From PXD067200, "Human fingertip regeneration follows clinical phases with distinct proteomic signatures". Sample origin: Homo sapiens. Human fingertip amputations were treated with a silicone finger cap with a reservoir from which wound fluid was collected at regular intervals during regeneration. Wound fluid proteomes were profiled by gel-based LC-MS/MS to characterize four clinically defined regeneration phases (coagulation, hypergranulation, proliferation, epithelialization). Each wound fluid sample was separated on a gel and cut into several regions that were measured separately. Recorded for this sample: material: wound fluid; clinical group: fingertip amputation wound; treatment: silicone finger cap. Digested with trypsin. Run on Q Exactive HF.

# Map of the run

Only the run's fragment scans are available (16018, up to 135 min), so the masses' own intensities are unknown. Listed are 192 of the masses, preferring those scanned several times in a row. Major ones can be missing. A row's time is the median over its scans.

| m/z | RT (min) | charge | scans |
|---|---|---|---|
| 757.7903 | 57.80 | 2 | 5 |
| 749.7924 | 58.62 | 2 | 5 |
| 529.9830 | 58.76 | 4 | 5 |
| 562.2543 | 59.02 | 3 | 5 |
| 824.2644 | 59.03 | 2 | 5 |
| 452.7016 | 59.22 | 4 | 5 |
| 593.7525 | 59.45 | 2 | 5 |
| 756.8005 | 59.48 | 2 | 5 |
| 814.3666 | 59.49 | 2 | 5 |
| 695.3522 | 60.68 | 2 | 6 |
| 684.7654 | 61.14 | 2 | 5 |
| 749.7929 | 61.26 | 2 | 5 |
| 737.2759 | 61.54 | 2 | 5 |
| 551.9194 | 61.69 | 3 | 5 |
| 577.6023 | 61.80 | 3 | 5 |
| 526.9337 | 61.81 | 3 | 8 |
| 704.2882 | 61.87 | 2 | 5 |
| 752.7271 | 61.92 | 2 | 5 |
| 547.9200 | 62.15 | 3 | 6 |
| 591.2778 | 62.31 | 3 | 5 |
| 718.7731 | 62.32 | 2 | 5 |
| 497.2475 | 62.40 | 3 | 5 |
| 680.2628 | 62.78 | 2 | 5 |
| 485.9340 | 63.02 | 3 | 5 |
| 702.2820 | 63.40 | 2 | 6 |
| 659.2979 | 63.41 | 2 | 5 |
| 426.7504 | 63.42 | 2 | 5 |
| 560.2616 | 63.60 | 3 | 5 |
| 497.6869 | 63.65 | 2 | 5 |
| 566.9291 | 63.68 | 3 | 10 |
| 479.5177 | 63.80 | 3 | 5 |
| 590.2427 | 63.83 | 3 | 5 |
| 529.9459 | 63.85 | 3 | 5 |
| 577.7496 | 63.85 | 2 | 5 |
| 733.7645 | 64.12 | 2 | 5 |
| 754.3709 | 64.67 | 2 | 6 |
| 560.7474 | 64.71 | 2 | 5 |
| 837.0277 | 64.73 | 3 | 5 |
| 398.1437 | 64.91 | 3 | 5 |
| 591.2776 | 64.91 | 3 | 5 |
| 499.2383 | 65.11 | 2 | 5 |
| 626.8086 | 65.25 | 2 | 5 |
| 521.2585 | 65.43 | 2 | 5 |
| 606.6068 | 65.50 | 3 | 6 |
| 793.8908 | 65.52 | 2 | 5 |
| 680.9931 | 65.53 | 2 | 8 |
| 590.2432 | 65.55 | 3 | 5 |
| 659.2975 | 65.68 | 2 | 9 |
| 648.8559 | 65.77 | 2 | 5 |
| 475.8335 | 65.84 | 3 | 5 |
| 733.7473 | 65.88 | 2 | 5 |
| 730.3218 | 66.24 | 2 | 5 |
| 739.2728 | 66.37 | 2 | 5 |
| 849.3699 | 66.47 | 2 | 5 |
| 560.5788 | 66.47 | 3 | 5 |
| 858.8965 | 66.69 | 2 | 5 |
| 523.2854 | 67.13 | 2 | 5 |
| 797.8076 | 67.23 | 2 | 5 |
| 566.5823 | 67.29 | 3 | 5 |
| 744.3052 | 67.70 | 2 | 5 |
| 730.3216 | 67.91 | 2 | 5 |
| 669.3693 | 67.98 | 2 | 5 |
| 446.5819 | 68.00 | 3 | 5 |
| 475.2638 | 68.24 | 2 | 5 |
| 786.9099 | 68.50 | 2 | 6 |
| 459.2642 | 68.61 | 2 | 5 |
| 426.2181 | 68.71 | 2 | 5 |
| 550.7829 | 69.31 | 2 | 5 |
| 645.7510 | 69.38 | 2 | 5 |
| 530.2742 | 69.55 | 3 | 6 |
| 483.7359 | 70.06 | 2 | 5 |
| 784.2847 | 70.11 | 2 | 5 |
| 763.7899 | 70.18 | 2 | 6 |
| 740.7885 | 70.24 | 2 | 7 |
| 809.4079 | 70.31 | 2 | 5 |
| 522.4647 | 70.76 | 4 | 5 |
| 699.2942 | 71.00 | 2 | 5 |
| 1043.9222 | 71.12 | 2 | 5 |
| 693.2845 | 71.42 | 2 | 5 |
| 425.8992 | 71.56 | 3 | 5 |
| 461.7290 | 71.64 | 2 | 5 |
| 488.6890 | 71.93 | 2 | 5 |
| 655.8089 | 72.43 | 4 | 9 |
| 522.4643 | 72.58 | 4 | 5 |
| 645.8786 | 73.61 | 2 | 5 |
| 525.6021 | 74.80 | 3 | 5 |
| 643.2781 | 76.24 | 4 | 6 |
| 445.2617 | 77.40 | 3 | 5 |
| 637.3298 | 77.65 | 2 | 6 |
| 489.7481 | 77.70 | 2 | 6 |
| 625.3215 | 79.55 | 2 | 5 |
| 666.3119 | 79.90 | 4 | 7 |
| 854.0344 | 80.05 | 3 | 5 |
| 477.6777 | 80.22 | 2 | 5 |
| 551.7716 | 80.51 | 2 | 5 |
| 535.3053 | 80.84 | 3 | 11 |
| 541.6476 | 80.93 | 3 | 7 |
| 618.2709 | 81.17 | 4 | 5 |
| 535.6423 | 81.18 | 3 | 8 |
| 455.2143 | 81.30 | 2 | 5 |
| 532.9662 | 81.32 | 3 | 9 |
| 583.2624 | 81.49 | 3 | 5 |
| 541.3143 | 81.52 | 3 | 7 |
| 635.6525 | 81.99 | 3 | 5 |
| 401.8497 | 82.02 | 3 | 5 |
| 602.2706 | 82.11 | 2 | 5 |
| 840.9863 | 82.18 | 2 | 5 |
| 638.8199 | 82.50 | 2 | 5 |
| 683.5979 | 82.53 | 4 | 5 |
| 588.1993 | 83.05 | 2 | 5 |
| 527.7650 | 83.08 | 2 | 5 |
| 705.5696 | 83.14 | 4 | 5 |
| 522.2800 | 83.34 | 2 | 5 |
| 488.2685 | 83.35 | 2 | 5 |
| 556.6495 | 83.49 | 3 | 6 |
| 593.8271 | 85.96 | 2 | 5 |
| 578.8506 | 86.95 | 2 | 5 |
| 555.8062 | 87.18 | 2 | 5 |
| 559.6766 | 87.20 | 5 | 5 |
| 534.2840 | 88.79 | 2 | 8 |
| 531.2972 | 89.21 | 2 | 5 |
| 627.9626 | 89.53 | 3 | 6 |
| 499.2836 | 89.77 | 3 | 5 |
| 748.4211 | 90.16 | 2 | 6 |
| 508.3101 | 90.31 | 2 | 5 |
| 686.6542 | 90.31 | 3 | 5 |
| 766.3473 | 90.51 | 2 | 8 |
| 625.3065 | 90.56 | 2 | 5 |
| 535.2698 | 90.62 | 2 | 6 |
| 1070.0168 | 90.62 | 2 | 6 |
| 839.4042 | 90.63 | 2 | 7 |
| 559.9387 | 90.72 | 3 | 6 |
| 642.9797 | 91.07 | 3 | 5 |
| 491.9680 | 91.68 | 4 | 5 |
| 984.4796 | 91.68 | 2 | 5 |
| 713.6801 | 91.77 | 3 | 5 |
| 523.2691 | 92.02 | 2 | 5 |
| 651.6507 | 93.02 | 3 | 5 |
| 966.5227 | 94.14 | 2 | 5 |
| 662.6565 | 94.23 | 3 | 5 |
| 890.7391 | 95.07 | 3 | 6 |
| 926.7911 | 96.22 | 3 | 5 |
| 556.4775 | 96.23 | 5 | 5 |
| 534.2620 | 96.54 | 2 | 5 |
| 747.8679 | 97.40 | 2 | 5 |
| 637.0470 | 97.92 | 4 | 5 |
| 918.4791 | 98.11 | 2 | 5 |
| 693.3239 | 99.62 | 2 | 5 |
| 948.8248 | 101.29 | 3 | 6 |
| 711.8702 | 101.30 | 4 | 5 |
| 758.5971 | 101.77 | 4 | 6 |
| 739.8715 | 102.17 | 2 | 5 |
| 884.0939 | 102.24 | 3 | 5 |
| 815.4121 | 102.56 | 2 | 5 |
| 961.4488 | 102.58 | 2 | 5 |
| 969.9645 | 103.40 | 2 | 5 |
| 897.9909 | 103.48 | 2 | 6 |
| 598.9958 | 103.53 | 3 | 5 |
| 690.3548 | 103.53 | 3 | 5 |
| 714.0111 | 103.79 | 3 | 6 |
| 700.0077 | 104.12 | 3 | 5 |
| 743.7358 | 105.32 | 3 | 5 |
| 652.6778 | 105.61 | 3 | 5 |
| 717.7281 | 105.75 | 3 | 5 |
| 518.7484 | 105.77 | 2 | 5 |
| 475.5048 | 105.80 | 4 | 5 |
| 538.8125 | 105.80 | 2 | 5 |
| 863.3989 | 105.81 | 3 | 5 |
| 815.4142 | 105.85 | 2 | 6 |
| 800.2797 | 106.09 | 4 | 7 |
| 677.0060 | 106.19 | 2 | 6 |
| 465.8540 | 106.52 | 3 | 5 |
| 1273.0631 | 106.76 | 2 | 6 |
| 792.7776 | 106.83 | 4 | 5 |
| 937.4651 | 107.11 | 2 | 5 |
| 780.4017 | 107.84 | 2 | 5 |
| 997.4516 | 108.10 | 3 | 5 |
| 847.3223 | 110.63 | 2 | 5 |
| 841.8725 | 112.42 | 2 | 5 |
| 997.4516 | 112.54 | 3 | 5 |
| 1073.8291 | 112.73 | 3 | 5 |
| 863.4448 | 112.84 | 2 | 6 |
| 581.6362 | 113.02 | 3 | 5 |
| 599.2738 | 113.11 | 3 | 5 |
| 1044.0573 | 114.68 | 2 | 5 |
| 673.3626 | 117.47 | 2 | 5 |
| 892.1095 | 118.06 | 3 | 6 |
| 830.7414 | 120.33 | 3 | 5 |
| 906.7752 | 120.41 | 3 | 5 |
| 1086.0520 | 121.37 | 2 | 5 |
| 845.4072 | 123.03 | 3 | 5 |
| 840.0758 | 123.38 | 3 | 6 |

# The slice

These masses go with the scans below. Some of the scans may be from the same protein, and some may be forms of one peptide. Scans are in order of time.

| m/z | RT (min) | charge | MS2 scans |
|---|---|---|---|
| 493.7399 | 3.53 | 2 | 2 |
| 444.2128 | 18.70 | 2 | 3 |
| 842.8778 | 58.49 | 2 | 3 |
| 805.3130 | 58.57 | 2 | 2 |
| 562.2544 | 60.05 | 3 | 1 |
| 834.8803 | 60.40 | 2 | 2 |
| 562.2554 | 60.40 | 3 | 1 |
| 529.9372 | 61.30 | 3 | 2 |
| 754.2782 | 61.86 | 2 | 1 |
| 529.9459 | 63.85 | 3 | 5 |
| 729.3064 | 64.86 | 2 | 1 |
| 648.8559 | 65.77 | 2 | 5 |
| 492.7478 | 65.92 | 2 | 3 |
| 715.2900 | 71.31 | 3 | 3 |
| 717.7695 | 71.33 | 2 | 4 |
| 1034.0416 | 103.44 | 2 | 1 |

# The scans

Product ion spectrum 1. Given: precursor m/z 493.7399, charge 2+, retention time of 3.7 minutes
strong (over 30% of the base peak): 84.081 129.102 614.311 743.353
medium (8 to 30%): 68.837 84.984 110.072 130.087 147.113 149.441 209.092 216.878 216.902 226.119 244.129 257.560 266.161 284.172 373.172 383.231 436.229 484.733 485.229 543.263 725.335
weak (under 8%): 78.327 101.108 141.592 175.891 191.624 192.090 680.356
What it could be:
- DKEAC[Carbamidomethyl]VHK (very strong)
Marked peaks: immonium K-NH3 = 84.081, immonium K = 101.108, immonium H = 110.072, y(1)-H2O = 129.102, y(1)-NH3 = 130.087, y(1) = 147.113, b(2)-H2O = 226.119, b(2) = 244.129, y(2)-H2O = 266.161, y(2) = 284.172, b(3) = 373.172, y(7)(2+) = 436.229, p-H2O(2+) = 484.733, p-NH3(2+) = 485.229, y(4) = 543.263, y(5) = 614.311, y(6)-H2O = 725.335, y(6) = 743.353

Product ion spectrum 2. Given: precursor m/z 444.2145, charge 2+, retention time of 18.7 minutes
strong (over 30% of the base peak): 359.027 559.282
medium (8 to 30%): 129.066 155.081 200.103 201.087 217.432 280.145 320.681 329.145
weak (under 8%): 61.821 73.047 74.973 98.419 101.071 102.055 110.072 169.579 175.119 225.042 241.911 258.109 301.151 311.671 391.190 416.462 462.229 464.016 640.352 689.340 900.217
What it could be:
- AGAEPASER (very strong)
Marked peaks: a(2) = 101.071, immonium E = 102.055, b(2) = 129.066, y(1) = 175.119, b(3) = 200.103, int. AE = 201.087, int. GAE = 258.109, y(5)(2+) = 280.145, a(4) = 301.151, b(4) = 329.145, y(3) = 391.190, y(4) = 462.229, y(5) = 559.282

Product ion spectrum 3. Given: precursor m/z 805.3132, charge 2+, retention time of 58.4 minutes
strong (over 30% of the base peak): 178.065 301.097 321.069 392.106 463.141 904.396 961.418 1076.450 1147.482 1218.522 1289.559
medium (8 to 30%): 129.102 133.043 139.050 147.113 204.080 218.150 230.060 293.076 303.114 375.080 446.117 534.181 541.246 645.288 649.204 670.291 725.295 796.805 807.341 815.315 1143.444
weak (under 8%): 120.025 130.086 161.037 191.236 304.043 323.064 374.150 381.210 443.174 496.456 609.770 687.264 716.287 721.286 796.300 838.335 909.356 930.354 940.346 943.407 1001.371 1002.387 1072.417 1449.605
What it could be:
- C[Carbamidomethyl]C[Carbamidomethyl]AAADPH[Carbamidomethyl]EC[Carbamidomethyl]YAK (moderate)
- C[Carbamidomethyl]C[Carbamidomethyl]AAAD[Carbamidomethyl]PHEC[Carbamidomethyl]YAK (very weak)
Same sequence; the site is what is uncertain.
Marked peaks, taking the likeliest candidate: y(1)-H2O = 129.102, y(1)-NH3 = 130.086, a(1) = 133.043, y(1) = 147.113, y(2) = 218.150, a(2) = 293.076, int. C[Carbamidomethyl]AA = 303.114, b(2) = 321.069, int. C[Carbamidomethyl]AAA = 374.150, y(3) = 381.210, b(3) = 392.106, b(4) = 463.141, b(5) = 534.181, y(4) = 541.246, y(10)(2+) = 609.770, y(11)(2+) = 645.288, b(6) = 649.204, y(5) = 670.291, y(12)-H2O(2+) = 716.287, y(12)(2+) = 725.295, p-H2O(2+) = 796.300, p-NH3(2+) = 796.805, int. PH[Carbamidomethyl]EC[Carbamidomethyl]YA = 815.315, b(8) = 940.346, y(7)-H2O = 943.407, y(7) = 961.418, y(8) = 1076.450, y(9) = 1147.482, y(10) = 1218.522, y(11) = 1289.559, y(12) = 1449.605

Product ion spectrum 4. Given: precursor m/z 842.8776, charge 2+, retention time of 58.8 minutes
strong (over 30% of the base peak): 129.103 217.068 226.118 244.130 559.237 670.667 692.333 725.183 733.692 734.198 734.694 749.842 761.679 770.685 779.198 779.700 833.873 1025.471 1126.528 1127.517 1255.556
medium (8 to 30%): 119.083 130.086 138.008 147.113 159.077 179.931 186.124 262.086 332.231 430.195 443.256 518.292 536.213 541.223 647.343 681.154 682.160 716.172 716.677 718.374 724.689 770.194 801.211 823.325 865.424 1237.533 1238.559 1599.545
What it could be:
- ADDKETC[Carbamidomethyl]FAEE[Carbamidomethyl]GKK (weak)
- ADDKETC[Carbamidomethyl]FAEEGK[Carbamidomethyl]K (very weak)
Same sequence; the site is what is uncertain.
Marked peaks, taking the likeliest candidate: y(1)-H2O = 129.103, y(1)-NH3 = 130.086, y(1) = 147.113, a(2) = 159.077, y(3) = 332.231, b(4) = 430.195, y(4) = 518.292, b(5)-H2O = 541.223, b(5) = 559.237, y(5) = 647.343, y(11)(2+) = 692.333, y(6) = 718.374, y(12)(2+) = 749.842, p-H2O(2+) = 833.873, y(8) = 1025.471, y(9) = 1126.528, y(10) = 1255.556

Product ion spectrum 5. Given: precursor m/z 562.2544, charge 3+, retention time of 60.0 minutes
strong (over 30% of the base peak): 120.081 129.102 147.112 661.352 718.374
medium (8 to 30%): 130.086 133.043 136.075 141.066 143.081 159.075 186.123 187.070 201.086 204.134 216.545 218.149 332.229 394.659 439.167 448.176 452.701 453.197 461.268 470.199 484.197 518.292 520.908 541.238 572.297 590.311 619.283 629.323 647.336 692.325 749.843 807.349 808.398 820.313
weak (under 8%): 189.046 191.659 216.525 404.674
What it could be:
- ADDKETC[Carbamidomethyl]FAEE[Carbamidomethyl]GKK (very weak)
- ADDKETC[Carbamidomethyl]FAE[Carbamidomethyl]EGKK (very weak)
- ADDKETC[Carbamidomethyl]FAEEGK[Carbamidomethyl]K (very weak)
Same sequence; the site is what is uncertain.
Marked peaks, taking the likeliest candidate: immonium F = 120.081, y(1)-H2O = 129.102, y(1)-NH3 = 130.086, immonium C(cam) = 133.043, y(1) = 147.112, a(2) = 159.075, int. GK = 186.123, b(2) = 187.070, int. AE = 201.086, y(3) = 332.229, b(8)(2+) = 484.197, y(4) = 518.292, y(10)-H2O(2+) = 619.283, y(5)-H2O = 629.323, y(5) = 647.336, y(11)(2+) = 692.325, y(6) = 718.374, y(12)(2+) = 749.843, y(13)(2+) = 807.349, b(7) = 820.313

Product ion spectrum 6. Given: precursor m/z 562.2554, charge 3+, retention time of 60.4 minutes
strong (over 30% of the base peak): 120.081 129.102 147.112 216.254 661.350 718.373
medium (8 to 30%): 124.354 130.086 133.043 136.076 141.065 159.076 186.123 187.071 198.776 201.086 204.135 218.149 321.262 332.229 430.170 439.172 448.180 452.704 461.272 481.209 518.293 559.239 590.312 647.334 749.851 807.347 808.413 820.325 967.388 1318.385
What it could be:
- ADD[Carbamidomethyl]KETC[Carbamidomethyl]FAEEGKK (very weak)
- ADDK[Carbamidomethyl]ETC[Carbamidomethyl]FAEEGKK (very weak)
- ADDKE[Carbamidomethyl]TC[Carbamidomethyl]FAEEGKK (very weak)
- ADDKETC[Carbamidomethyl]FAEE[Carbamidomethyl]GKK (very weak)
Same sequence; the site is what is uncertain.
Marked peaks, taking the likeliest candidate: immonium F = 120.081, y(1)-H2O = 129.102, y(1)-NH3 = 130.086, immonium C(cam) = 133.043, y(1) = 147.112, a(2) = 159.076, int. GK = 186.123, b(2) = 187.071, int. AE = 201.086, y(3) = 332.229, b(7)-H2O(2+) = 430.170, b(7)(2+) = 439.172, y(4) = 461.272, y(5) = 590.312, y(6) = 661.350, y(12)(2+) = 749.851, y(13)(2+) = 807.347, y(7) = 808.413

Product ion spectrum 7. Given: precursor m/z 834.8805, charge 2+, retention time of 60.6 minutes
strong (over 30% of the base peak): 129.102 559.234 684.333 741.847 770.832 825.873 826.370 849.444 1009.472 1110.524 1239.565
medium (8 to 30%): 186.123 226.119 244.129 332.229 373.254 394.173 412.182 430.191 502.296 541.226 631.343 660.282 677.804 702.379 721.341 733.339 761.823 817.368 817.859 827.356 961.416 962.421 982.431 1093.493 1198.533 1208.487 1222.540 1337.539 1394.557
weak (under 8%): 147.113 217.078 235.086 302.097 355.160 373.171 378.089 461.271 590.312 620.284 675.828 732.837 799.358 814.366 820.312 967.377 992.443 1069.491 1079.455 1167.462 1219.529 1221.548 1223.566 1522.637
What it could be: no reliable match

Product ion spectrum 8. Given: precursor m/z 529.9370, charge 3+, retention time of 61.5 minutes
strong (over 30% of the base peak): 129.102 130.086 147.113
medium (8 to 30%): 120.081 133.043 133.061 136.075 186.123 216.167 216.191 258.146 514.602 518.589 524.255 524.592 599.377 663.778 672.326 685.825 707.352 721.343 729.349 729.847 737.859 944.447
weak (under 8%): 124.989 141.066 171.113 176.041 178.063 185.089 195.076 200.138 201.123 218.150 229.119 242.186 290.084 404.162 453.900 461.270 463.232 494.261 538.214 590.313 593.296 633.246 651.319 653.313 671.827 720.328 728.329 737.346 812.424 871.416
What it could be:
- KGTDYHKQPWQ[Deamidated]AK (very weak)
- KGTDYHKQ[Deamidated]PWQAK (very weak)
Same sequence; the site is what is uncertain.
Marked peaks, taking the likeliest candidate: y(1)-H2O = 129.102, y(1)-NH3 = 130.086, immonium Y = 136.075, y(1) = 147.113, b(2) = 186.123, y(2)-H2O = 200.138, y(2)-NH3 = 201.123, y(2) = 218.150, p-NH3(3+) = 524.255, p-NH3(3+) isotope = 524.592, y(10)(2+) = 651.319, b(11)(2+) = 685.825, b(12)(2+) = 721.343

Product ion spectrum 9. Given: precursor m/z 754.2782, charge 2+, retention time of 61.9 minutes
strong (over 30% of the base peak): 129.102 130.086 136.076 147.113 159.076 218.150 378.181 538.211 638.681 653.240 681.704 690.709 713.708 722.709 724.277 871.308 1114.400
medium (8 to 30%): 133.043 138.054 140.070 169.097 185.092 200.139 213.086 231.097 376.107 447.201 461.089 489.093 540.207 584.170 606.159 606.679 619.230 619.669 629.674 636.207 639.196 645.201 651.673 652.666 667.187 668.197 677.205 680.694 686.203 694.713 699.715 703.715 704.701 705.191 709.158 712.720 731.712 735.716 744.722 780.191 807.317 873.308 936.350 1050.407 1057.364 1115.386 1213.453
What it could be:
- ETYGE[Carbamidomethyl]M[Oxidation]ADC[Carbamidomethyl]C[Carbamidomethyl]AK (moderate)
Marked peaks: y(1)-H2O = 129.102, y(1)-NH3 = 130.086, immonium C(cam) = 133.043, immonium Y = 136.076, y(1) = 147.113, y(2)-H2O = 200.139, b(2)-H2O = 213.086, y(2) = 218.150, b(2) = 231.097, y(3) = 378.181, y(4) = 538.211, b(5)-H2O = 619.230, y(5)-NH3 = 636.207, y(5) = 653.240, y(6) = 724.277, y(7)-CH4SO = 807.317, y(7) = 871.308, y(8) = 1057.364, y(9) = 1114.400, y(10)-CH4SO = 1213.453

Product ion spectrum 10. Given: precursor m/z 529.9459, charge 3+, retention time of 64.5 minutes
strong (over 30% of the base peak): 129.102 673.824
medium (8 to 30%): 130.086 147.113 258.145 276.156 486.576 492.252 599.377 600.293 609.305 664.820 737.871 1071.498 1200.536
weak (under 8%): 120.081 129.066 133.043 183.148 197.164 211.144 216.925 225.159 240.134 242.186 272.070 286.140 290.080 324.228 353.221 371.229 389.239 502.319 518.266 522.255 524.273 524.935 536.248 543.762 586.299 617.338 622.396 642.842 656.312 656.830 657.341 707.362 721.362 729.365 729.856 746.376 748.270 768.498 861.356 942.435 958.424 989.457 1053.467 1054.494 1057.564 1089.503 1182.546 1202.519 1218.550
What it could be:
- RHQEYKSVGNLEK (very weak)
- ILGVDKNASED[Carbamidomethyl]EIK (very weak)
- ILGVD[Carbamidomethyl]KNASEDEIK (very weak)
- ILGVDK[Carbamidomethyl]NASEDEIK (very weak)
Marked peaks, taking the likeliest candidate: y(1)-H2O = 129.102, y(1)-NH3 = 130.086, y(1) = 147.113, y(2)-H2O = 258.145, y(2) = 276.156, y(3)-H2O = 371.229, y(3) = 389.239, p-NH3(3+) = 524.273, b(10)(2+) = 600.293, y(12)-H2O(2+) = 707.362, b(12)(2+) = 721.362

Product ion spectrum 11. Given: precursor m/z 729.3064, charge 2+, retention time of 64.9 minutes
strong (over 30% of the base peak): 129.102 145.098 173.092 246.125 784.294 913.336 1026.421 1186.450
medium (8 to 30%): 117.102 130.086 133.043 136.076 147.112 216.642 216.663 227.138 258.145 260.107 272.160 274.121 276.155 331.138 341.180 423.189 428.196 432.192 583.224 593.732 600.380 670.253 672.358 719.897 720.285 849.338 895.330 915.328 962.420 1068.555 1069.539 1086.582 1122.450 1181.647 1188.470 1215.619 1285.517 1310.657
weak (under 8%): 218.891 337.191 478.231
What it could be:
- TAVC[Carbamidomethyl]IENSC[Carbamidomethyl]M[Oxidation]EK (very strong)
Marked peaks: y(1)-H2O = 129.102, y(1)-NH3 = 130.086, immonium C(cam) = 133.043, a(2) = 145.098, y(1) = 147.112, b(2) = 173.092, int. C[Carbamidomethyl]I-CO = 246.125, y(2)-H2O = 258.145, int. VC[Carbamidomethyl] = 260.107, b(3) = 272.160, int. C[Carbamidomethyl]I = 274.121, y(2) = 276.155, y(3) = 423.189, b(4) = 432.192, y(4) = 583.224, y(9)(2+) = 593.732, y(5) = 670.253, y(6) = 784.294, y(7)-CH4SO = 849.338, y(7)-H2O = 895.330, y(7) = 913.336, y(8)-CH4SO = 962.420, y(8) = 1026.421, y(9)-CH4SO = 1122.450, y(9) = 1186.450, y(10) = 1285.517

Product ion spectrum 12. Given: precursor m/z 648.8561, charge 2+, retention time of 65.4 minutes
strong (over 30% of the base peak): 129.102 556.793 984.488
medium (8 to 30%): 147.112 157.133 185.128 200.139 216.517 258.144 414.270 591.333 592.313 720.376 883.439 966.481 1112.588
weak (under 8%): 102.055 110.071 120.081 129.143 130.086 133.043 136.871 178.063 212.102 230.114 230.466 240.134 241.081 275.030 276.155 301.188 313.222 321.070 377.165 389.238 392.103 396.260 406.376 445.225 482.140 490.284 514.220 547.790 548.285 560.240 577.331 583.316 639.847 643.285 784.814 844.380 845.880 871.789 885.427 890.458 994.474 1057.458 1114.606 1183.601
What it could be:
- LAKTYETTLEK (very strong)
Marked peaks: immonium E = 102.055, y(1)-H2O = 129.102, y(1)-NH3 = 130.086, y(1) = 147.112, a(2) = 157.133, b(2) = 185.128, int. AK = 200.139, y(2)-H2O = 258.144, y(2) = 276.155, int. AKT = 301.188, b(3) = 313.222, y(3) = 389.238, b(4)-H2O = 396.260, b(4) = 414.270, int. ETTL = 445.225, y(4) = 490.284, y(9)-H2O(2+) = 547.790, y(9)-NH3(2+) = 548.285, y(9)(2+) = 556.793, b(5) = 577.331, y(5) = 591.333, y(10)(2+) = 592.313, p-H2O(2+) = 639.847, y(6) = 720.376, y(7) = 883.439, b(8)-H2O = 890.458, y(8)-H2O = 966.481, y(8) = 984.488, y(9) = 1112.588

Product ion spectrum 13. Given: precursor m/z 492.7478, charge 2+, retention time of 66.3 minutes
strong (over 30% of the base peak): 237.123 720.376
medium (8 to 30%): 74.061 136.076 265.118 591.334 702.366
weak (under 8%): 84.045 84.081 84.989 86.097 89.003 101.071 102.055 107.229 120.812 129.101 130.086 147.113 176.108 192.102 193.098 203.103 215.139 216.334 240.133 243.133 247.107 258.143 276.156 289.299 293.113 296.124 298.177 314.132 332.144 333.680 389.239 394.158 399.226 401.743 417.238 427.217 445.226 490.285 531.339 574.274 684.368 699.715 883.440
Against scan 12, the neutral mass is about 312.22 Da lighter. The peaks in common include that scan's y(1), y(2), y(3), y(4), y(5), y(6) and y(7). Shifted by that mass: that scan's b(5) to 265.118 (b(2) here).
What it could be:
- TYETTLEK (very strong)
Marked peaks: a(1) = 74.061, immonium E-H2O = 84.045, immonium K-NH3 = 84.081, immonium L/I = 86.097, immonium E = 102.055, y(1)-H2O = 129.101, y(1)-NH3 = 130.086, immonium Y = 136.076, y(1) = 147.113, int. TT = 203.103, int. TL = 215.139, a(2) = 237.123, int. LE = 243.133, b(2)-H2O = 247.107, y(2)-H2O = 258.143, b(2) = 265.118, y(2) = 276.156, int. YE = 293.113, int. ETT-H2O = 314.132, int. ETT = 332.144, y(3) = 389.239, b(3) = 394.158, int. ETTL = 445.226, y(4) = 490.285, y(5) = 591.334, y(6)-H2O = 702.366, y(6) = 720.376, y(7) = 883.440

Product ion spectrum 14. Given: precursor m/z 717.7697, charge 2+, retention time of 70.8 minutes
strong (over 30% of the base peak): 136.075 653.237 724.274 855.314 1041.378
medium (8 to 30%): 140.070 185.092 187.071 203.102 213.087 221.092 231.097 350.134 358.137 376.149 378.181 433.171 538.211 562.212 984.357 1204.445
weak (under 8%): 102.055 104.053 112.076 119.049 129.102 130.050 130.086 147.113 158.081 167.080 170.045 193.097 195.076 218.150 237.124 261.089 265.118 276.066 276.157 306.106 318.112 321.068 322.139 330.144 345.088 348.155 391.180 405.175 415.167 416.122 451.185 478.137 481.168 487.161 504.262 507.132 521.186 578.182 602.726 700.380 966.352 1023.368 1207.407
What it could be:
- ETYGEMADC[Carbamidomethyl]C[Carbamidomethyl]AK (very strong)
Marked peaks: a(1) = 102.055, immonium M = 104.053, y(1)-H2O = 129.102, y(1)-NH3 = 130.086, immonium Y = 136.075, y(1) = 147.113, int. GE = 187.071, int. YG-CO = 193.097, a(2) = 203.102, b(2)-H2O = 213.087, y(2) = 218.150, int. YG = 221.092, b(2) = 231.097, int. TY-CO = 237.124, int. EM = 261.089, int. TY = 265.118, int. DC[Carbamidomethyl] = 276.066, int. GEM = 318.112, int. C[Carbamidomethyl]C[Carbamidomethyl] = 321.068, int. TYG = 322.139, int. YGE = 350.134, b(3)-H2O = 376.149, y(3) = 378.181, b(4)-H2O = 433.171, b(4) = 451.185, int. ADC[Carbamidomethyl]C[Carbamidomethyl] = 507.132, y(4) = 538.211, b(5)-H2O = 562.212, y(10)(2+) = 602.726, y(5) = 653.237, y(6) = 724.274, y(7) = 855.314, y(8)-H2O = 966.352, y(8) = 984.357, y(9)-H2O = 1023.368, y(9) = 1041.378, y(10) = 1204.445

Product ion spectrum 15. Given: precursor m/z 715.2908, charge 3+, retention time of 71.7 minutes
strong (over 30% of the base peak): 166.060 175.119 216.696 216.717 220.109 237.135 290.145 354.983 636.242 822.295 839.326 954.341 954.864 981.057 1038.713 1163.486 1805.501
What it could be:
- VHTEC[Carbamidomethyl]C[Carbamidomethyl]HGDLLE[Carbamidomethyl]C[Carbamidomethyl]ADDR (very weak)
- VHTEC[Carbamidomethyl]C[Carbamidomethyl]H[Carbamidomethyl]GDLLEC[Carbamidomethyl]ADDR (very weak)
Same sequence; the site is what is uncertain.
Marked peaks, taking the likeliest candidate: y(1) = 175.119, b(2) = 237.135, y(2) = 290.145, y(5) = 636.242, y(6) = 822.295, y(13)(2+) = 839.326, y(9) = 1163.486

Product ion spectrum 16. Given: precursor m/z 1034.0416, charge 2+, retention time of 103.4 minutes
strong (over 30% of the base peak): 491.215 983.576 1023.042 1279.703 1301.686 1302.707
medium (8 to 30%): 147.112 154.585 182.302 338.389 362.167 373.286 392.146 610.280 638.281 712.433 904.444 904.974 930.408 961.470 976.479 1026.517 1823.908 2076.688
What it could be: unidentified

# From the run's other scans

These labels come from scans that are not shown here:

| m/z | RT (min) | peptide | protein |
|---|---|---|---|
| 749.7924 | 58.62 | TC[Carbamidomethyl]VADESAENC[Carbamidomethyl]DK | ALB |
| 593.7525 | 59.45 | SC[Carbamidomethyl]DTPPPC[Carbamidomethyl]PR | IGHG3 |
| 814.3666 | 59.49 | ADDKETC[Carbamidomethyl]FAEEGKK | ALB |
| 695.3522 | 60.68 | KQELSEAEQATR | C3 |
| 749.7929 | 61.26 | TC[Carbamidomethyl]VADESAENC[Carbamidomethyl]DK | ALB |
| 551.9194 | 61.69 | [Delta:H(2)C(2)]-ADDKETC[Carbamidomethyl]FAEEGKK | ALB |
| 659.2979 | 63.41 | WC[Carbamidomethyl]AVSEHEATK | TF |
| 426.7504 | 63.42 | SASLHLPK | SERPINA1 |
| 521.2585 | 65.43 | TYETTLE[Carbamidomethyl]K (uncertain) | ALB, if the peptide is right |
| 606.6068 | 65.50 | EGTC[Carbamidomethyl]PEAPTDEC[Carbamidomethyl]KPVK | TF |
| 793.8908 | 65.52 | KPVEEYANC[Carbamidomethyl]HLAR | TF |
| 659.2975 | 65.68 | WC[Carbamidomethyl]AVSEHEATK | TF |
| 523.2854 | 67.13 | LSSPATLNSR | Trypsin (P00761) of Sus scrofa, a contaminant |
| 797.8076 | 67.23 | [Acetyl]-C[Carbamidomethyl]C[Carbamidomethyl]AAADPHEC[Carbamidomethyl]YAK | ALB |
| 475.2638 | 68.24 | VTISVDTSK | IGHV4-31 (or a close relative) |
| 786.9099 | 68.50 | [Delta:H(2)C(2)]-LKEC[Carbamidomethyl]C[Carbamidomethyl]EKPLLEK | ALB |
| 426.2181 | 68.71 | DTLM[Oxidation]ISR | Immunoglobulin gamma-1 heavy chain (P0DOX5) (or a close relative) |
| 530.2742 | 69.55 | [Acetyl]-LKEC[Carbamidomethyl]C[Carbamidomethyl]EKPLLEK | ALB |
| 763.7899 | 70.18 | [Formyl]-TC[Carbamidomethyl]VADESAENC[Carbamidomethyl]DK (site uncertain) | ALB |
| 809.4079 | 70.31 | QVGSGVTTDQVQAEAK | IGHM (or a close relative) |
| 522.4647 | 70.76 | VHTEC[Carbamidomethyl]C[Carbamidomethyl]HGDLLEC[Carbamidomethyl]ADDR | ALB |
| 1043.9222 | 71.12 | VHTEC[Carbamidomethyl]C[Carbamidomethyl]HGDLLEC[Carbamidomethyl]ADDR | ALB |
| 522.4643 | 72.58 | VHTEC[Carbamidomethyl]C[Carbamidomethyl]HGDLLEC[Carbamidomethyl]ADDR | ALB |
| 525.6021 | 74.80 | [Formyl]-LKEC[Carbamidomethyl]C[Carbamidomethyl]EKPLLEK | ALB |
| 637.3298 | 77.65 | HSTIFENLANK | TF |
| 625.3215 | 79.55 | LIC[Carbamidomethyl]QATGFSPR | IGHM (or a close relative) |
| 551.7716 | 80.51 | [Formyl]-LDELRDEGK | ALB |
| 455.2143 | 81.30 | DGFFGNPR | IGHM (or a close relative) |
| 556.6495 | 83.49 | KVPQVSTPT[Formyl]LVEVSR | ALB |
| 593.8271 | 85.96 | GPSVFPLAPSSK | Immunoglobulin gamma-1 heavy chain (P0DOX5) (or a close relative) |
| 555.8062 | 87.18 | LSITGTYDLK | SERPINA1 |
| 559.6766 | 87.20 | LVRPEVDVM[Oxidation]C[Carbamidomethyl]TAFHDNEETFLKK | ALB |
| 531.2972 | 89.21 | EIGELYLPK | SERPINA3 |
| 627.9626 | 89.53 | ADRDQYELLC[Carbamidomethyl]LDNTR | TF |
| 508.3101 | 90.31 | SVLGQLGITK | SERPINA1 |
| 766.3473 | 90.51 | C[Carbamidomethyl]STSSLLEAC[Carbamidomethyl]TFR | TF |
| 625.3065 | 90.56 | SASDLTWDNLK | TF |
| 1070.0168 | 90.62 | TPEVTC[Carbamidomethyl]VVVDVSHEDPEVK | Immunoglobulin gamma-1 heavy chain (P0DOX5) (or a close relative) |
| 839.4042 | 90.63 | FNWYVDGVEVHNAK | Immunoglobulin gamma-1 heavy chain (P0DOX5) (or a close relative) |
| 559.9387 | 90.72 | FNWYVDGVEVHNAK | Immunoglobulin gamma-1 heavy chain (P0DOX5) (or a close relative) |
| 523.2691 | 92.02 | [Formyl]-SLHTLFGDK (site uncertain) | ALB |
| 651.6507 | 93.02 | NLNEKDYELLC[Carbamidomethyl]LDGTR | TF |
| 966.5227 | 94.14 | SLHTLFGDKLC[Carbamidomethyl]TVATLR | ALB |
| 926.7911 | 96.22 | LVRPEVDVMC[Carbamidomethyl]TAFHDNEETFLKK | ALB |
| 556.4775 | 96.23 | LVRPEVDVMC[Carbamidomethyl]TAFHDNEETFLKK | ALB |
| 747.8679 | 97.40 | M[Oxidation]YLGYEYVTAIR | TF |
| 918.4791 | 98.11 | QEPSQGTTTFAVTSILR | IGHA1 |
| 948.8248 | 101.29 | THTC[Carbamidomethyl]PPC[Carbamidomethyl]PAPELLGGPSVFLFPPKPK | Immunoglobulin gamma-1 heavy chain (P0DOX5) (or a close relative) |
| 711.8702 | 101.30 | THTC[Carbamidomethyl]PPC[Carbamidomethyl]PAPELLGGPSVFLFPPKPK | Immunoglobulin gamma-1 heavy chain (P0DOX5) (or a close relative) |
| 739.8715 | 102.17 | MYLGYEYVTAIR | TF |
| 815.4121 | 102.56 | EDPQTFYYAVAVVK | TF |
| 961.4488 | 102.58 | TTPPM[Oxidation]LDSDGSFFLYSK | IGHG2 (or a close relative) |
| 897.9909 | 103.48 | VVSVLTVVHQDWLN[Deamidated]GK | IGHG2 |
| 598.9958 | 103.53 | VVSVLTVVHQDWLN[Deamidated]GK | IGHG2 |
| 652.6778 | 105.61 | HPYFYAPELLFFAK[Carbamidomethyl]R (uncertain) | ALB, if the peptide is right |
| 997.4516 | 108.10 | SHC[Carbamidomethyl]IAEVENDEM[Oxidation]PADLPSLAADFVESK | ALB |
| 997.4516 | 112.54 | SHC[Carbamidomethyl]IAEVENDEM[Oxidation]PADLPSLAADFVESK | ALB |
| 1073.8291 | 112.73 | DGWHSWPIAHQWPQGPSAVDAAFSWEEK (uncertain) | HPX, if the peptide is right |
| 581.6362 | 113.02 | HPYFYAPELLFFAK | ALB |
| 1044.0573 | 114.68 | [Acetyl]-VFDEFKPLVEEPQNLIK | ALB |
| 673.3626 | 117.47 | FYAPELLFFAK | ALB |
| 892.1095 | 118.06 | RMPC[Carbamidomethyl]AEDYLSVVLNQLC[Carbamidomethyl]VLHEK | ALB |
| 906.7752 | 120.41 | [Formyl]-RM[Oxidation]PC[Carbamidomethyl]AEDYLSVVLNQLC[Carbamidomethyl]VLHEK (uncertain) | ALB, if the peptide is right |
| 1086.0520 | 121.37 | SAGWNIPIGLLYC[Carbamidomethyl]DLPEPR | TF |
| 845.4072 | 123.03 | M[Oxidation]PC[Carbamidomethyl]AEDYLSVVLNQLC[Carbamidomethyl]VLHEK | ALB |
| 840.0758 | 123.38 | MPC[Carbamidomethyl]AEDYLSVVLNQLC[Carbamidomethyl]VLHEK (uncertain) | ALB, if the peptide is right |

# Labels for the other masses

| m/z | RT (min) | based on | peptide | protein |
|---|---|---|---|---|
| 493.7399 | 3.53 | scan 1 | DKEAC[Carbamidomethyl]VHK | TF |
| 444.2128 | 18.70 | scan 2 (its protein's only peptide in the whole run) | AGAEPASER | KNG1 (or a close relative) (rests on one peptide) |
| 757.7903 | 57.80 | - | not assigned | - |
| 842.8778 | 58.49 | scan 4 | ADDKETC[Carbamidomethyl]FAEE[Carbamidomethyl]GKK (only a guess) | ALB, if the peptide is right |
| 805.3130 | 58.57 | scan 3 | C[Carbamidomethyl]C[Carbamidomethyl]AAADPH[Carbamidomethyl]EC[Carbamidomethyl]YAK (uncertain) | ALB, if the peptide is right |
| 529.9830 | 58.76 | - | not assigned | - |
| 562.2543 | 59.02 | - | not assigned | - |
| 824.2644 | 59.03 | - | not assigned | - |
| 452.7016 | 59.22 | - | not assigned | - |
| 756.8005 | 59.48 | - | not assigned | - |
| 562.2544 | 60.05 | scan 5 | ADDKETC[Carbamidomethyl]FAEE[Carbamidomethyl]GKK (only a guess) | ALB, if the peptide is right |
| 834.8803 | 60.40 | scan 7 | not assigned | - |
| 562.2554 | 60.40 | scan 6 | ADD[Carbamidomethyl]KETC[Carbamidomethyl]FAEEGKK (only a guess) | ALB, if the peptide is right |
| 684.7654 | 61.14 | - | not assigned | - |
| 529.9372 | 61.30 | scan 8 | KGTDYHKQPWQ[Deamidated]AK (only a guess) | CFB, if the peptide is right |
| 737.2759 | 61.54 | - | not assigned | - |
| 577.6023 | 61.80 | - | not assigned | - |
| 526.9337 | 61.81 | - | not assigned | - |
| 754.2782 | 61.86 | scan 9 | ETYGE[Carbamidomethyl]M[Oxidation]ADC[Carbamidomethyl]C[Carbamidomethyl]AK (uncertain) | ALB, if the peptide is right |
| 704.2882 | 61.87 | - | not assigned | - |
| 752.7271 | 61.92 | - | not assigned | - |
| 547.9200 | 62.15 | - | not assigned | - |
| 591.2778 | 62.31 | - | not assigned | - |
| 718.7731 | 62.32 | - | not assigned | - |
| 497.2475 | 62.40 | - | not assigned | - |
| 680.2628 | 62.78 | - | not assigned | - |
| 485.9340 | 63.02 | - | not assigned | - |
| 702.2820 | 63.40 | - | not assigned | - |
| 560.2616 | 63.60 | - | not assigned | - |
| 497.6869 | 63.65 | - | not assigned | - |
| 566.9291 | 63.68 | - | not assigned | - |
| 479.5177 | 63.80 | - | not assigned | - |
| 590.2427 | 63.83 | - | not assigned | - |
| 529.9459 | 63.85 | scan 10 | RHQEYKSVGNLEK (only a guess) | - |
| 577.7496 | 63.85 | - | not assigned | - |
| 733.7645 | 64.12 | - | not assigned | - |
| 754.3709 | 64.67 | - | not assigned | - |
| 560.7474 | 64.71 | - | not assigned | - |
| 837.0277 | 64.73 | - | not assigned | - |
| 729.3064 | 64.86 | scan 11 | TAVC[Carbamidomethyl]IENSC[Carbamidomethyl]M[Oxidation]EK | POSTN |
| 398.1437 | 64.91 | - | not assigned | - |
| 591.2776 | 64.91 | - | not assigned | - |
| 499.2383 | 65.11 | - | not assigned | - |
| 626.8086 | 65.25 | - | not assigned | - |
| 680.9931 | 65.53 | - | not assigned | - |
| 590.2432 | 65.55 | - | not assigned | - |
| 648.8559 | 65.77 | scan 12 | LAKTYETTLEK | ALB |
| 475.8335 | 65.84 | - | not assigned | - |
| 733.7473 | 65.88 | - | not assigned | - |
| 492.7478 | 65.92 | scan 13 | TYETTLEK | ALB |
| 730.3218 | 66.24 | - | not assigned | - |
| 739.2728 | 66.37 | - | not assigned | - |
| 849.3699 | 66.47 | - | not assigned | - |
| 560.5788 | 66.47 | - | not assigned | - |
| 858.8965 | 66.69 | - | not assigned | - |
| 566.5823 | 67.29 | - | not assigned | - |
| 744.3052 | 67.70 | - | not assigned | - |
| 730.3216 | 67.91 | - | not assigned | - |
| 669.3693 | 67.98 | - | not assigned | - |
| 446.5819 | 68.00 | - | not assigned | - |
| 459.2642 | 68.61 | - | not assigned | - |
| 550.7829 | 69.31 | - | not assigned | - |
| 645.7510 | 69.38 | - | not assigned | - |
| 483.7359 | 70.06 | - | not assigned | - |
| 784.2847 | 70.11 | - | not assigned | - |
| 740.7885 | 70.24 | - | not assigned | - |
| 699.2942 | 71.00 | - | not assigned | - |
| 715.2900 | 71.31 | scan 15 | VHTEC[Carbamidomethyl]C[Carbamidomethyl]HGDLLE[Carbamidomethyl]C[Carbamidomethyl]ADDR (only a guess) | ALB, if the peptide is right |
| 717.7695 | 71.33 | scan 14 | ETYGEMADC[Carbamidomethyl]C[Carbamidomethyl]AK | ALB |
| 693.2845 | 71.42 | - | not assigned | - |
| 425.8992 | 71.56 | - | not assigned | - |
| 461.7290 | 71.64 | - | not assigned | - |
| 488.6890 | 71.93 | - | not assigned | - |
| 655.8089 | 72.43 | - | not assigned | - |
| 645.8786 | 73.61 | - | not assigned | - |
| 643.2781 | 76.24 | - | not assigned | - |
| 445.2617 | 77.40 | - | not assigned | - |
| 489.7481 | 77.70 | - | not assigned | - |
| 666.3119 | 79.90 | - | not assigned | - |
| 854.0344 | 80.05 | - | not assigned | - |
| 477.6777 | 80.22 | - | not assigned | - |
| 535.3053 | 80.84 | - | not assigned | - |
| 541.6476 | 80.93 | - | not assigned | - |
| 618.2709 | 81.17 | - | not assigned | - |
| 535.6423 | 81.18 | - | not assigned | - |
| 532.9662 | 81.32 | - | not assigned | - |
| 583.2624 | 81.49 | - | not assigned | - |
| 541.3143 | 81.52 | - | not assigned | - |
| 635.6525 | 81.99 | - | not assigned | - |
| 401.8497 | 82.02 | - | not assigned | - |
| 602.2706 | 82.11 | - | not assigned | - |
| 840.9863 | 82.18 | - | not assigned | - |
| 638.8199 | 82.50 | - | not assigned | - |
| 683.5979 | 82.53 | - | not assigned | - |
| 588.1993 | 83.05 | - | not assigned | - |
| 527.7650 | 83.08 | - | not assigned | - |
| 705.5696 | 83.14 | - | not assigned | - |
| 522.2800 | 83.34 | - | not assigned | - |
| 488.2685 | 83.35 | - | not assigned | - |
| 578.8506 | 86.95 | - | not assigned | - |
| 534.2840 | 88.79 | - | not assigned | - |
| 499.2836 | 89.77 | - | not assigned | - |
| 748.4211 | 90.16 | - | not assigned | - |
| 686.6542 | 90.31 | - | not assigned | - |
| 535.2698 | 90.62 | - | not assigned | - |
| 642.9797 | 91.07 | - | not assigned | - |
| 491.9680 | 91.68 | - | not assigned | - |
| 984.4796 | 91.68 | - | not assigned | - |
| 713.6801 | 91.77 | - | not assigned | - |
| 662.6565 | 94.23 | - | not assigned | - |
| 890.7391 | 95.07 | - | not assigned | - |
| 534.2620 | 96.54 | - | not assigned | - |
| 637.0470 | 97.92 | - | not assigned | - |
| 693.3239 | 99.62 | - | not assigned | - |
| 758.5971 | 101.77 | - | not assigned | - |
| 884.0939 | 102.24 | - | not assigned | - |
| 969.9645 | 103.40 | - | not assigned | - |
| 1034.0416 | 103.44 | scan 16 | not assigned | - |
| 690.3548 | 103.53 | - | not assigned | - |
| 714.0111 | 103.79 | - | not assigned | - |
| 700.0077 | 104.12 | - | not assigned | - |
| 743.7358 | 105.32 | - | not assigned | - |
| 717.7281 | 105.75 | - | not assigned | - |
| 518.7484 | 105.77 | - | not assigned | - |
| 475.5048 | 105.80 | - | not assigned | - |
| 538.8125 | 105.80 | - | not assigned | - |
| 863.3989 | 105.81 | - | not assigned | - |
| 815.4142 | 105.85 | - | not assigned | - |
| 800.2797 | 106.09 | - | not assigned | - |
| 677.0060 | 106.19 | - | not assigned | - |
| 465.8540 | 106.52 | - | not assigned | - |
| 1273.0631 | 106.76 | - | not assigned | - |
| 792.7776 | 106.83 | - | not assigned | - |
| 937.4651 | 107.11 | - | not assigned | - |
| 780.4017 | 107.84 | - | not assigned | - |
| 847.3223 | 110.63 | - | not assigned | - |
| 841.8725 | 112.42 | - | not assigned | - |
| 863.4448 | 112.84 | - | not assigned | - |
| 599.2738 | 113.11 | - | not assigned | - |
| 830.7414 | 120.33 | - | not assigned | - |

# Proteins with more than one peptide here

- Scans 12, 13 and 14: 3 peptides of Albumin (ALB, P02768). These scans cover residues 106-117 and 373-383 of its 609 residues. Scans 3, 4, 5, 6, 9 and 15 may belong here too.